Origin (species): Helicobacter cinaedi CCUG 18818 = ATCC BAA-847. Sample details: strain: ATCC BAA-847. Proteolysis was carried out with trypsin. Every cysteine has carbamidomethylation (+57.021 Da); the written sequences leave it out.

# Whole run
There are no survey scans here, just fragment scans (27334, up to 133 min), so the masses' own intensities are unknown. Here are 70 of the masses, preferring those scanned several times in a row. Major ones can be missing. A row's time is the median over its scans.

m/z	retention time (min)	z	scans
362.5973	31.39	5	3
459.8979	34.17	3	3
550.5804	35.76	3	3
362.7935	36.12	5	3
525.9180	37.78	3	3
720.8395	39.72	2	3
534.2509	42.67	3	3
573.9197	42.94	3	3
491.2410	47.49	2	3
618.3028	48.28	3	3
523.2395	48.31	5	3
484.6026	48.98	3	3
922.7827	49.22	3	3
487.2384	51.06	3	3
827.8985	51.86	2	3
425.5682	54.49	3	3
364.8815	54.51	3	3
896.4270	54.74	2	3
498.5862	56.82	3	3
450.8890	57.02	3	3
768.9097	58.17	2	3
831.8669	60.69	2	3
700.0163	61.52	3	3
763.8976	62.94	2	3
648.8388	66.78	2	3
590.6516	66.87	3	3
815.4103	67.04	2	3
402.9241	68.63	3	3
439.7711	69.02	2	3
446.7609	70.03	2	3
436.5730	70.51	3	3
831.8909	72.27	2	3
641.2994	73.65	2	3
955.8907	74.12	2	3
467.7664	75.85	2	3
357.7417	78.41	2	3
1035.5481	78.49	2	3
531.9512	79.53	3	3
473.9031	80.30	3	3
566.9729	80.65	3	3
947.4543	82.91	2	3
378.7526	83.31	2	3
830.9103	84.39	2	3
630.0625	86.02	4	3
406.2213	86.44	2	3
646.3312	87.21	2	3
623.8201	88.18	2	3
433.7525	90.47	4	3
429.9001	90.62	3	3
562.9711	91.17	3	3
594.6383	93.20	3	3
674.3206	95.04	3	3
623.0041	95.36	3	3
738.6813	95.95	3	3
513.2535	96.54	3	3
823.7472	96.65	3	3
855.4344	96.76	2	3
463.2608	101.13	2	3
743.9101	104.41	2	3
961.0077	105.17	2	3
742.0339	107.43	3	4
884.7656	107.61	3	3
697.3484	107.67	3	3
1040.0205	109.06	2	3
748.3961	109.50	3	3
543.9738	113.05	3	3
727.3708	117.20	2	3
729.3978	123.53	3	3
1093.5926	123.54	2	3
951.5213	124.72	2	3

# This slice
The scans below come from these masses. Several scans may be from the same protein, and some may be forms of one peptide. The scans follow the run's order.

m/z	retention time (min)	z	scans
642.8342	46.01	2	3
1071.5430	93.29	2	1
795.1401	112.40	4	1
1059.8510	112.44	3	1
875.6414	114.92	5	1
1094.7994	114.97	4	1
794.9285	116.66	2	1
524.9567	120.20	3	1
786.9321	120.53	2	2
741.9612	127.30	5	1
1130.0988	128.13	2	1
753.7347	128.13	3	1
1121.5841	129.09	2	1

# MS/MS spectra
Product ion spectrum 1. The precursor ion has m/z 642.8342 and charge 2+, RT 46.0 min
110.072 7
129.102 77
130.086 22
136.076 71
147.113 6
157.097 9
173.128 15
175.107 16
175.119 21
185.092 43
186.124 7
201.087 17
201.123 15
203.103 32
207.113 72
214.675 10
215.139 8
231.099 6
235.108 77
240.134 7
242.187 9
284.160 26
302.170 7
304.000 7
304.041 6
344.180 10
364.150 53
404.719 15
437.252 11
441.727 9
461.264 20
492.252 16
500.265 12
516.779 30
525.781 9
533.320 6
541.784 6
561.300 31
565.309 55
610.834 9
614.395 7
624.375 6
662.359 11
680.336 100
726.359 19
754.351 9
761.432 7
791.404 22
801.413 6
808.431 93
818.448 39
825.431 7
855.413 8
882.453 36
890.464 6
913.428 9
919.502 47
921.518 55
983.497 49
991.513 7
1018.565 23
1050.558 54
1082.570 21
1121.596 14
Sequence: YAELKDQYVR (confidence 99%)
Protein: Protein GrpE (grpE, A0AAI8MKN9)
What each peak is: imm(Y) = 136.076 | y1 = 175.119 | internal-AE = 201.087 | a2 = 207.113 | b2 = 235.108 | internal-LK = 242.187 | b3 = 364.150 | y6 2+ = 404.719 | y3 = 437.252 | y7 2+ = 461.264 | y8-H2O 2+ = 516.779 | y8 2+ = 525.781 | y9 2+ = 561.300 | y4 = 565.309 | y5 = 680.336 | y6-NH3 = 791.404 | y6 = 808.431 | y7 = 921.518 | y8 = 1050.558 | y9 = 1121.596

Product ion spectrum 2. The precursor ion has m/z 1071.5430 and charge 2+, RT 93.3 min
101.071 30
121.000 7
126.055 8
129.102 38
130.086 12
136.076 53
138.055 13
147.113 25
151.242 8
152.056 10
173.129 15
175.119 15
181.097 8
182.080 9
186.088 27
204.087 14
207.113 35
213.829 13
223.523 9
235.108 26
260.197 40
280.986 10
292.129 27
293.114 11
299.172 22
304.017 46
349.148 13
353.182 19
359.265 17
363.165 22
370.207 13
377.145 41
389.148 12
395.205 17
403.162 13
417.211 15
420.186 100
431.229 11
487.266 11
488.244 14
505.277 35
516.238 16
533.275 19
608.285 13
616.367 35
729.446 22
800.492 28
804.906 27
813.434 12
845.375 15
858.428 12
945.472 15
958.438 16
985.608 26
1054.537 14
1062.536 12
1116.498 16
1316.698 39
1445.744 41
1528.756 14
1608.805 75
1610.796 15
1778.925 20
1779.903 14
Sequence: no reliable match

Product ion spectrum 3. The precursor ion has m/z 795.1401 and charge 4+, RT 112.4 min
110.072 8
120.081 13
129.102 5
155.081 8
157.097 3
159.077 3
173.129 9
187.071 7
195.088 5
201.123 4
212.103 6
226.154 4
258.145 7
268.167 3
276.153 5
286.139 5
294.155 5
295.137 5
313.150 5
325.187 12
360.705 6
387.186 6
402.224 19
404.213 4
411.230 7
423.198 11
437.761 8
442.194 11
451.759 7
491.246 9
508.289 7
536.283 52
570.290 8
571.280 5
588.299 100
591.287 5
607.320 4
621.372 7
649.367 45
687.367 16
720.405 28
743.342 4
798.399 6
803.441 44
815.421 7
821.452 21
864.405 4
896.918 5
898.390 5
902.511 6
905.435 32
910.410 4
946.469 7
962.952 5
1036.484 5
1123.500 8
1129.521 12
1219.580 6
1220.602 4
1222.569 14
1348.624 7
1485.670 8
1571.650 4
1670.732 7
Sequence: HGVELIATVGEFDPNLHECLMQVPSQEK (confidence 99%)
Protein: Protein GrpE (grpE, A0AAI8MKN9)
What each peak is: imm(H) = 110.072 | imm(F) = 120.081 | y1-H2O = 129.102 | internal-GV = 157.097 | internal-GE-CO = 159.077 | internal-TV-CO = 173.129 | internal-GE = 187.071 | b2 = 195.088 | internal-TV = 201.123 | b4 2+ = 212.103 | y2-H2O = 258.145 | y2 = 276.153 | y5-NH3 2+ = 286.139 | b3 = 294.155 | internal-PSQ = 313.150 | b6 2+ = 325.187 | b7 2+ = 360.705 | y3-NH3 = 387.186 | b8-H2O 2+ = 402.224 | y3 = 404.213 | b8 2+ = 411.230 | b4 = 423.198 | internal-PSQE = 442.194 | b9-H2O 2+ = 451.759 | y4 = 491.246 | a5 = 508.289 | b5 = 536.283 | y5-H2O = 570.290 | y5 = 588.299 | internal-PNLHE = 591.287 | a6 = 621.372 | b6 = 649.367 | y6 = 687.367 | b7 = 720.405 | y12 2+ = 743.342 | y7-NH3 = 798.399 | b8-H2O = 803.441 | y7 = 815.421 | b8 = 821.452 | y15-NH3 2+ = 896.918 | b9-H2O = 902.511 | y15 2+ = 905.435 | y8 = 946.469 | y16 2+ = 962.952 | y17 2+ = 1036.484 | y19 2+ = 1129.521 | y10 = 1219.580 | y11 = 1348.624 | y12 = 1485.670

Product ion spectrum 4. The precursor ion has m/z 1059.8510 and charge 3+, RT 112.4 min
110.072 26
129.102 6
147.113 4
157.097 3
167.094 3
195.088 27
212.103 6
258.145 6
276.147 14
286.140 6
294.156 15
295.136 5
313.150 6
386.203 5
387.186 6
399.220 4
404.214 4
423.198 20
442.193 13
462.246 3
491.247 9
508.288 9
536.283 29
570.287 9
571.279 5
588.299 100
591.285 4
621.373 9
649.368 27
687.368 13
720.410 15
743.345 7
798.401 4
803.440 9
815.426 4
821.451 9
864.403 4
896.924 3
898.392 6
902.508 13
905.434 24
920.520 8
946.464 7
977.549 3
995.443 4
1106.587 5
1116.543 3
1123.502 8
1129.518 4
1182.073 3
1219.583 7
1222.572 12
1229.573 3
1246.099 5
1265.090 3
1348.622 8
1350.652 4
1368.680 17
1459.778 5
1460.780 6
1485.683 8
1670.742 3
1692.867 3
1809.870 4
Same neutral mass as scan 3, in a different charge state and at about the same time. Recurring here: that scan's y7, y8, y10, y11, y12, y12 2+, y15 2+ and y19 2+.
Sequence: HGVELIATVGEFDPNLHECLMQVPSQEK (confidence 99%)
Protein: Protein GrpE (grpE, A0AAI8MKN9)
What each peak is: imm(H) = 110.072 | y1-H2O = 129.102 | y1 = 147.113 | internal-GV = 157.097 | a2 = 167.094 | b2 = 195.088 | b4 2+ = 212.103 | y2-H2O = 258.145 | b3-H2O = 276.147 | y5-NH3 2+ = 286.140 | b3 = 294.156 | internal-PSQ = 313.150 | y3-H2O = 386.203 | y3-NH3 = 387.186 | y3 = 404.214 | b4 = 423.198 | internal-PSQE = 442.193 | internal-PNLH = 462.246 | y4 = 491.247 | a5 = 508.288 | b5 = 536.283 | y5-H2O = 570.287 | y5 = 588.299 | internal-PNLHE = 591.285 | a6 = 621.373 | b6 = 649.368 | y6 = 687.368 | b7 = 720.410 | y12 2+ = 743.345 | y7-NH3 = 798.401 | b8-H2O = 803.440 | y7 = 815.426 | b8 = 821.451 | y15-NH3 2+ = 896.924 | b9-H2O = 902.508 | y15 2+ = 905.434 | b9 = 920.520 | y8 = 946.464 | b10 = 977.549 | b11 = 1106.587 | b20 2+ = 1116.543 | y19 2+ = 1129.518 | y10 = 1219.583 | y21 2+ = 1229.573 | b22 2+ = 1246.099 | y22 2+ = 1265.090 | y11 = 1348.622 | b13 = 1368.680 | y12 = 1485.683 | b16 = 1692.867 | y15 = 1809.870

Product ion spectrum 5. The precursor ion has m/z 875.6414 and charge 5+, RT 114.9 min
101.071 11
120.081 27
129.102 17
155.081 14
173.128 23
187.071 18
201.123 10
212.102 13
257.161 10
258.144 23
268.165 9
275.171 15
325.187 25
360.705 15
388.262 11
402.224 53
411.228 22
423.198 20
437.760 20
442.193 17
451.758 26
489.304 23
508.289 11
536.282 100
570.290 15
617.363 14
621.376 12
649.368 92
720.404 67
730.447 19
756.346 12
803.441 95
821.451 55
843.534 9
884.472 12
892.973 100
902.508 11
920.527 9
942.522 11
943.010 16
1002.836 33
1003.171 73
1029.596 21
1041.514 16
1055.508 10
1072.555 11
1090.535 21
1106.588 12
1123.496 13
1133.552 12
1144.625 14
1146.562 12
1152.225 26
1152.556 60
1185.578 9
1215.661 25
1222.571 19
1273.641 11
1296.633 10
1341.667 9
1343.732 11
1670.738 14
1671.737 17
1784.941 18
Relative to scan 3, the neutral mass is about 1196.64 Da heavier. Shared peaks include that scan's b4 2+, b5, b6, b6 2+, b7, b7 2+, b8 and b8 2+. Shifted by that mass, divided by the ion's charge: that scan's y5 to 1784.941 (y16 here), y12 2+ to 1341.667 (y23 2+ here).
Sequence: HGVELIATVGEFDPNLHECLMQVPSQEKADGEILQTLQK (confidence 99%)
Protein: Protein GrpE (grpE, A0AAI8MKN9)
What each peak is: imm(Q) = 101.071 | imm(F) = 120.081 | y1-H2O = 129.102 | internal-TV-CO = 173.128 | internal-GE = 187.071 | internal-TV = 201.123 | b4 2+ = 212.102 | y2-H2O = 257.161 | y2-NH3 = 258.144 | y2 = 275.171 | b6 2+ = 325.187 | b7 2+ = 360.705 | y3 = 388.262 | b8-H2O 2+ = 402.224 | b8 2+ = 411.228 | b4 = 423.198 | internal-PSQE = 442.193 | b9-H2O 2+ = 451.758 | y4 = 489.304 | a5 = 508.289 | b5 = 536.282 | internal-PSQEK = 570.290 | y5 = 617.363 | a6 = 621.376 | b6 = 649.368 | b7 = 720.404 | y6 = 730.447 | b8-H2O = 803.441 | b8 = 821.451 | y7 = 843.534 | y16-NH3 2+ = 884.472 | y16 2+ = 892.973 | b9-H2O = 902.508 | b9 = 920.527 | y26 3+ = 1002.836 | y26 3+ M+1 = 1003.171 | y9 = 1029.596 | b11 = 1106.588 | y10 = 1144.625 | y30 3+ = 1152.225 | y30 3+ M+1 = 1152.556 | y11 = 1215.661 | y23 2+ = 1341.667 | y16 = 1784.941

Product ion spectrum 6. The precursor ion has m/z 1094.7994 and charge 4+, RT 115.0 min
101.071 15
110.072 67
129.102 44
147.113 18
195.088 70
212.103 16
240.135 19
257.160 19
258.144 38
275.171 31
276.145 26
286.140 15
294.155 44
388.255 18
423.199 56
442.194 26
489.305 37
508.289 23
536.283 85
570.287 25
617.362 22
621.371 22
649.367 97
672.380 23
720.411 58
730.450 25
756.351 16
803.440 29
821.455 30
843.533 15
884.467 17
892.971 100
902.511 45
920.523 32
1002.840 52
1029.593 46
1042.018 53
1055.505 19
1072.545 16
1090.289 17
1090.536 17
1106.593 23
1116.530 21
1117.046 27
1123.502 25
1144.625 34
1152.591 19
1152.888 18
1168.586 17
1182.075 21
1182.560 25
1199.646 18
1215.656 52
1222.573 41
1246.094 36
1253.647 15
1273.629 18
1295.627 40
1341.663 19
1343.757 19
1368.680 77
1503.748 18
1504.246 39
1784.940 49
Sequence: HGVELIATVGEFDPNLHECLMQVPSQEKADGEILQTLQK picked at isotope +2 (confidence 98%)
Protein: Protein GrpE (grpE, A0AAI8MKN9)
What each peak is: imm(Q) = 101.071 | imm(H) = 110.072 | y1-H2O = 129.102 | y1 = 147.113 | b2 = 195.088 | b4 2+ = 212.103 | y2-H2O = 257.160 | y2-NH3 = 258.144 | y2 = 275.171 | b3-H2O = 276.145 | internal-GVE = 286.140 | b3 = 294.155 | y3 = 388.255 | b4 = 423.199 | internal-PSQE = 442.194 | y4 = 489.305 | a5 = 508.289 | b5 = 536.283 | internal-PSQEK = 570.287 | y5 = 617.362 | a6 = 621.371 | b6 = 649.367 | y12 2+ = 672.380 | b7 = 720.411 | y6 = 730.450 | b8-H2O = 803.440 | b8 = 821.455 | y7 = 843.533 | y16-NH3 2+ = 884.467 | y16 2+ = 892.971 | b9-H2O = 902.511 | b9 = 920.523 | y26 3+ = 1002.840 | y9 = 1029.593 | b11 = 1106.593 | b20 2+ = 1116.530 | y10 = 1144.625 | b21 2+ = 1182.075 | y11 = 1215.656 | b22 2+ = 1246.094 | b12 = 1253.647 | b23 2+ = 1295.627 | y23 2+ = 1341.663 | y12 = 1343.757 | b13 = 1368.680 | y26 2+ = 1503.748 | y26 2+ M+1 = 1504.246 | y16 = 1784.940

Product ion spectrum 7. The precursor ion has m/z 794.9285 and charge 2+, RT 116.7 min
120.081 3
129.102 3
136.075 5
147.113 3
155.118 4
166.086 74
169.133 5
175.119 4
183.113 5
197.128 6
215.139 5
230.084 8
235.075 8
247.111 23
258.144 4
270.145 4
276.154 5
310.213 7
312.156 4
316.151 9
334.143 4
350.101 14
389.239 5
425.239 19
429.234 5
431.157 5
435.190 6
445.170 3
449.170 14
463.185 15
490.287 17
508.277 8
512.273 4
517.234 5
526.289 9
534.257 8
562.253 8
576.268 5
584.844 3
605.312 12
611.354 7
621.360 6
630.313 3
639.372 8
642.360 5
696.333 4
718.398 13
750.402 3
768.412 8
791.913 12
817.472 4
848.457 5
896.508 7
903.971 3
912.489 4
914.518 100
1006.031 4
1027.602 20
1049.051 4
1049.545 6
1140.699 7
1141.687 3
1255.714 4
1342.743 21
Sequence: VM(ox)SDLLPVLDTLEK (confidence 99%)
Protein: Protein GrpE (grpE, A0AAI8MKN9)
What each peak is: y1-H2O = 129.102 | y1 = 147.113 | internal-PV-CO = 169.133 | b2-CH4SO = 183.113 | internal-PV = 197.128 | internal-TL = 215.139 | internal-M(ox)S = 235.075 | b2 = 247.111 | y2-H2O = 258.144 | b3-CH4SO = 270.145 | y2 = 276.154 | internal-LPV = 310.213 | internal-SDL = 316.151 | b3 = 334.143 | internal-M(ox)SD = 350.101 | y3 = 389.239 | internal-PVLD = 425.239 | internal-SDLL = 429.234 | b4-H2O = 431.157 | b4 = 449.170 | internal-M(ox)SDL = 463.185 | y4 = 490.287 | internal-PVLDT = 526.289 | a5 = 534.257 | b5 = 562.253 | y5 = 605.312 | internal-PVLDTL = 639.372 | y6 = 718.398 | y7 = 817.472 | y8-H2O = 896.508 | y8 = 914.518 | y9 = 1027.602 | y11 = 1255.714 | y12 = 1342.743

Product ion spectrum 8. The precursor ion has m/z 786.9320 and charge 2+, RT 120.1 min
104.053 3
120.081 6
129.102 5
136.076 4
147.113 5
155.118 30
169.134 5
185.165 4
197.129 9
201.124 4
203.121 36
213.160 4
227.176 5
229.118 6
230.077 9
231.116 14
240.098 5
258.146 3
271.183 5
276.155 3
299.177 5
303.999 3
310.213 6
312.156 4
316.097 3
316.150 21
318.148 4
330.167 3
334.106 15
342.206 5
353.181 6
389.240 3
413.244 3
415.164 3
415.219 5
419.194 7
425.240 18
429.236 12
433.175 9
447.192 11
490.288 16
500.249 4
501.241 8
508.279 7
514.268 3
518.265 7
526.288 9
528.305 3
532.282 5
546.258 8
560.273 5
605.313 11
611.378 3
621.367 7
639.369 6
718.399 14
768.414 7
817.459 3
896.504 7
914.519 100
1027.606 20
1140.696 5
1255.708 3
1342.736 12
Relative to scan 7, this peptide measures about 15.99 Da lighter. Shared peaks include scan 7's y4, y5, y6, y7, y8, y9, y11 and y12. Moved by the same mass: scan 7's b2 to 231.116, b3 to 318.148, b4 to 433.175, b5 to 546.258.
Sequence: VMSDLLPVLDTLEK (confidence 99%)
Protein: Protein GrpE (grpE, A0AAI8MKN9)
What each peak is: imm(M) = 104.053 | y1-H2O = 129.102 | y1 = 147.113 | internal-PV-CO = 169.134 | internal-VL-CO = 185.165 | internal-PV = 197.129 | internal-DL-CO = 201.124 | a2 = 203.121 | internal-VL = 213.160 | internal-LL = 227.176 | internal-DL = 229.118 | b2 = 231.116 | y2-H2O = 258.146 | y2 = 276.155 | internal-LPV = 310.213 | internal-LDT-H2O = 312.156 | internal-MSD-H2O = 316.097 | internal-SDL = 316.150 | b3 = 318.148 | internal-LDT = 330.167 | internal-MSD = 334.106 | y3 = 389.240 | b4-H2O = 415.164 | internal-PVLD = 425.240 | internal-SDLL = 429.236 | b4 = 433.175 | internal-MSDL = 447.192 | y4 = 490.288 | a5 = 518.265 | internal-PVLDT = 526.288 | b5 = 546.258 | y5 = 605.313 | internal-PVLDTL = 639.369 | y6 = 718.399 | y7 = 817.459 | y8-H2O = 896.504 | y8 = 914.519 | y9 = 1027.606 | y10 = 1140.696 | y11 = 1255.708 | y12 = 1342.736

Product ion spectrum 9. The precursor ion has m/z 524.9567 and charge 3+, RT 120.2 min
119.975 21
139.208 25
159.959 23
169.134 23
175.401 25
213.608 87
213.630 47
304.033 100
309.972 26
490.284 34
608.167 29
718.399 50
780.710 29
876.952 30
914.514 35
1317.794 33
Same neutral mass as scan 8, at another charge and at about the same time. The peaks in common include scan 8's y4, y6 and y8.
Sequence: VMSDLLPVLDTLEK (confidence 60%)
Protein: Protein GrpE (grpE, A0AAI8MKN9), if the peptide is right
What each peak is: y4 = 490.284 | y6 = 718.399 | y8 = 914.514

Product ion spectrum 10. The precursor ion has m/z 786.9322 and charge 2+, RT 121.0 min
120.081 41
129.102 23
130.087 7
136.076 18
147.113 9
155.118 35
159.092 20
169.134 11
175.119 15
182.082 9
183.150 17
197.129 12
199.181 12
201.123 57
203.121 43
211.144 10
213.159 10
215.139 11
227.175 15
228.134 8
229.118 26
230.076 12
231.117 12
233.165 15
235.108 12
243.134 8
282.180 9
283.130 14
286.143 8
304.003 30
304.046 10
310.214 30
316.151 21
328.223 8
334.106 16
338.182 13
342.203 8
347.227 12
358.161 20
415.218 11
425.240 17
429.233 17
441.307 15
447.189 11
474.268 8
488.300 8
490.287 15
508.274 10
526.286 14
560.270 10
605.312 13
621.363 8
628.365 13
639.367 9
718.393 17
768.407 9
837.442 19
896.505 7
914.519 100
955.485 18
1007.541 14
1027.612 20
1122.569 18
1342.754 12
Same precursor as scan 8. Recurring here: scan 8's b2, y1, y4, y5, y6, y8, y9 and y12.
Sequence: VMSDLLPVLDTLEK (confidence 99%)
Protein: Protein GrpE (grpE, A0AAI8MKN9)
What each peak is: y1-H2O = 129.102 | y1-NH3 = 130.087 | y1 = 147.113 | a2 = 203.121 | b2 = 231.117 | internal-LPV = 310.214 | internal-SDL = 316.151 | internal-MSD = 334.106 | internal-DLL = 342.203 | internal-PVLD = 425.240 | internal-SDLL = 429.233 | internal-MSDL = 447.189 | y4 = 490.287 | internal-PVLDT = 526.286 | y5 = 605.312 | y11 2+ = 628.365 | internal-PVLDTL = 639.367 | y6 = 718.393 | b8-H2O = 837.442 | y8-H2O = 896.505 | y8 = 914.519 | y9 = 1027.612 | y12 = 1342.754

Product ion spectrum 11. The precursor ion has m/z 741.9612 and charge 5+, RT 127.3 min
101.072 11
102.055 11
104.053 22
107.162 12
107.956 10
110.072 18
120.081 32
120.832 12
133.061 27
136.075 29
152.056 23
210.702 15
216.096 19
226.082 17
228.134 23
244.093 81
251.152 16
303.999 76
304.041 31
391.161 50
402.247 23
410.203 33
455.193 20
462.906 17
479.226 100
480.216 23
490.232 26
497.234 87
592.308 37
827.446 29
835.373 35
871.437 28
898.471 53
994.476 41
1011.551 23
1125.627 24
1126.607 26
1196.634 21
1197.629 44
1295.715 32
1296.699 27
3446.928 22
Sequence: unidentified

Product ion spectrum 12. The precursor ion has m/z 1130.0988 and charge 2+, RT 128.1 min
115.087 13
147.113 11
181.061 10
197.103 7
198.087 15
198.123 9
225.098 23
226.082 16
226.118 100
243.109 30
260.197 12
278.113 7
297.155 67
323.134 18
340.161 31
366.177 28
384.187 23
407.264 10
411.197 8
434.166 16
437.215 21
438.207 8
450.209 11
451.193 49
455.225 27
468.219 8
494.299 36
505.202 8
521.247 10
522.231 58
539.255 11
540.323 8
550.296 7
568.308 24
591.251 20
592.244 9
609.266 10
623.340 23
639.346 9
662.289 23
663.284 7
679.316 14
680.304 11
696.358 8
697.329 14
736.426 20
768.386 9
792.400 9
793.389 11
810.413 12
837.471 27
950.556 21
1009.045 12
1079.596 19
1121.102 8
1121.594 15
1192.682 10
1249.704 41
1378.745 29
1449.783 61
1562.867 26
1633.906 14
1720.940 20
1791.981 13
Sequence: QNPQASAIAEGLELTLESFIK (confidence 99%)
Protein: Protein GrpE (grpE, A0AAI8MKN9)
What each peak is: y1 = 147.113 | internal-PQ-CO = 198.123 | b2-H2O = 225.098 | b2-NH3 = 226.082 | internal-PQ = 226.118 | b2 = 243.109 | y2 = 260.197 | internal-PQA = 297.155 | b3-NH3 = 323.134 | b3 = 340.161 | internal-PQAS = 384.187 | y3 = 407.264 | internal-NPQA = 411.197 | b4-H2O = 450.209 | b4-NH3 = 451.193 | internal-PQASA = 455.225 | b4 = 468.219 | y4 = 494.299 | b5-H2O = 521.247 | b5-NH3 = 522.231 | b5 = 539.255 | internal-PQASAI = 568.308 | b6-NH3 = 609.266 | y5 = 623.340 | b7-H2O = 679.316 | b7-NH3 = 680.304 | b7 = 697.329 | y6 = 736.426 | b8-H2O = 792.400 | b8-NH3 = 793.389 | b8 = 810.413 | y7 = 837.471 | y8 = 950.556 | y19 2+ = 1009.045 | y9 = 1079.596 | precursor-H2O 2+ = 1121.102 | precursor-H2O 2+ M+1 = 1121.594 | y10 = 1192.682 | y11 = 1249.704 | y12 = 1378.745 | y13 = 1449.783 | y14 = 1562.867 | y15 = 1633.906 | y16 = 1720.940 | y17 = 1791.981

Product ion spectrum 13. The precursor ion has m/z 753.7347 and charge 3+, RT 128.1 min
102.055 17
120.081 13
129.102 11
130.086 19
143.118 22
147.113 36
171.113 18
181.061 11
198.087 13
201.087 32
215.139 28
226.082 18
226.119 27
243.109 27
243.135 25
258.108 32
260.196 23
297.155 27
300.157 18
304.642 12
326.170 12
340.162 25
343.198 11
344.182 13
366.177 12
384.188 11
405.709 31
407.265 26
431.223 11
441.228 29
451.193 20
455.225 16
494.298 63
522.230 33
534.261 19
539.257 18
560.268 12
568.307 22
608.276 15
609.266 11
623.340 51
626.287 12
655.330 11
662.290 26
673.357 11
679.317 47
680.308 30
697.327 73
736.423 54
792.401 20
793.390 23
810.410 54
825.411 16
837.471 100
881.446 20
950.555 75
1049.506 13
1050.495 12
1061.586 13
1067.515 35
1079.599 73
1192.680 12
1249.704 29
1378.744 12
The same neutral mass as scan 12, in a different charge state and at about the same time. The peaks in common include scan 12's y5, y6, y7, y8, y9, y10, y11 and y12.
Sequence: QNPQASAIAEGLELTLESFIK (confidence 99%)
Protein: Protein GrpE (grpE, A0AAI8MKN9)
What each peak is: imm(E) = 102.055 | imm(F) = 120.081 | y1-H2O = 129.102 | y1-NH3 = 130.086 | internal-GL-CO = 143.118 | y1 = 147.113 | internal-GL = 171.113 | internal-AE = 201.087 | internal-LT = 215.139 | b2-NH3 = 226.082 | internal-PQ = 226.119 | b2 = 243.109 | internal-LE = 243.135 | internal-AEG = 258.108 | y2 = 260.196 | internal-PQA = 297.155 | internal-EGL = 300.157 | internal-ELT-H2O = 326.170 | b3 = 340.162 | internal-ASAI = 343.198 | internal-ELT = 344.182 | internal-PQAS = 384.188 | y3 = 407.265 | b4-NH3 = 451.193 | internal-PQASA = 455.225 | y4 = 494.298 | b5-NH3 = 522.230 | b5 = 539.257 | internal-PQASAI = 568.307 | b6-H2O = 608.276 | b6-NH3 = 609.266 | y5 = 623.340 | b6 = 626.287 | b7-H2O = 679.317 | b7 = 697.327 | y6 = 736.423 | b8-H2O = 792.401 | b8-NH3 = 793.390 | b8 = 810.410 | y7 = 837.471 | b9 = 881.446 | y8 = 950.555 | b11-H2O = 1049.506 | y9-H2O = 1061.586 | b11 = 1067.515 | y9 = 1079.599 | y10 = 1192.680 | y11 = 1249.704 | y12 = 1378.744

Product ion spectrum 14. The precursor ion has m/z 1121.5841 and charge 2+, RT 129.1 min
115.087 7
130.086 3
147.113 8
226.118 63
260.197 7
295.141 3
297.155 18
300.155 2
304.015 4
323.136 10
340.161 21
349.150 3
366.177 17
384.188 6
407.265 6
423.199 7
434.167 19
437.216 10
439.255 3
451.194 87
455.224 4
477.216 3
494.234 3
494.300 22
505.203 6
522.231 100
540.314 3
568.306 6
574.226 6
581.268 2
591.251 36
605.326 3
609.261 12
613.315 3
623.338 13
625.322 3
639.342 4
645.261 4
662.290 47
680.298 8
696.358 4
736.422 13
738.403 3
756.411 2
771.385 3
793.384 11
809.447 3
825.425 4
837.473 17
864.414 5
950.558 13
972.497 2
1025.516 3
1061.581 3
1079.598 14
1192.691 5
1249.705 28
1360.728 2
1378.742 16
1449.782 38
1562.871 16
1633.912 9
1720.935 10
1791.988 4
Compared with scan 13, the neutral mass is about 17.03 Da lighter. Shared peaks include scan 13's y5, y6, y7, y8, y9, y10, y11 and y12. Moved by the same mass: scan 13's b3 to 323.136, b5 to 522.231, b6 to 609.261, b7 to 680.298, b8 to 793.384.
Sequence: (pyro)-QNPQASAIAEGLELTLESFIK (confidence 99%)
Protein: Protein GrpE (grpE, A0AAI8MKN9)
What each peak is: y1-NH3 = 130.086 | y1 = 147.113 | internal-PQ = 226.118 | y2 = 260.197 | a3 = 295.141 | internal-PQA = 297.155 | internal-EGL = 300.155 | b3 = 323.136 | internal-NPQ = 340.161 | internal-PQAS = 384.188 | y3 = 407.265 | a4 = 423.199 | b4-NH3 = 434.167 | b4 = 451.194 | internal-PQASA = 455.224 | a5 = 494.234 | y4 = 494.300 | b5-NH3 = 505.203 | b5 = 522.231 | internal-PQASAI = 568.306 | a6 = 581.268 | b6-H2O = 591.251 | y5-H2O = 605.326 | b6 = 609.261 | y5 = 623.338 | b7-H2O = 662.290 | b7 = 680.298 | y6 = 736.422 | b8 = 793.384 | y7 = 837.473 | b9 = 864.414 | y8 = 950.558 | y9-H2O = 1061.581 | y9 = 1079.598 | y10 = 1192.691 | y11 = 1249.705 | y12-H2O = 1360.728 | y12 = 1378.742 | y13 = 1449.782 | y14 = 1562.871 | y15 = 1633.912 | y16 = 1720.935 | y17 = 1791.988

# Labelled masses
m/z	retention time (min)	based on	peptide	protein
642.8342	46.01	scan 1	YAELKDQYVR	grpE
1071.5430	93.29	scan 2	no label	-
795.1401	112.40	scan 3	HGVELIATVGEFDPNLHECLMQVPSQEK	grpE
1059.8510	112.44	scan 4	HGVELIATVGEFDPNLHECLMQVPSQEK	grpE
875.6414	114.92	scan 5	HGVELIATVGEFDPNLHECLMQVPSQEKADGEILQTLQK	grpE
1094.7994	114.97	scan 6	HGVELIATVGEFDPNLHECLMQVPSQEKADGEILQTLQK picked at isotope +2	grpE
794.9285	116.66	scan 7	VM(ox)SDLLPVLDTLEK	grpE
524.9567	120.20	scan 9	VMSDLLPVLDTLEK (uncertain)	grpE, if the peptide is right
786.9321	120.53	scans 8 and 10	VMSDLLPVLDTLEK	grpE
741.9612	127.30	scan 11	no label	-
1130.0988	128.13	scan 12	QNPQASAIAEGLELTLESFIK	grpE
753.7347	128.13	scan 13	QNPQASAIAEGLELTLESFIK	grpE
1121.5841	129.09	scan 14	(pyro)-QNPQASAIAEGLELTLESFIK	grpE

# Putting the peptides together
- Scans 1, 3, 4, 5, 6, 7, 8, 10, 12, 13 and 14: 5 peptides of Protein GrpE (grpE, A0AAI8MKN9). These scans cover residues 49-58, 85-98, 105-125 and 130-168 of its 189 residues. Scan 9 may belong here too.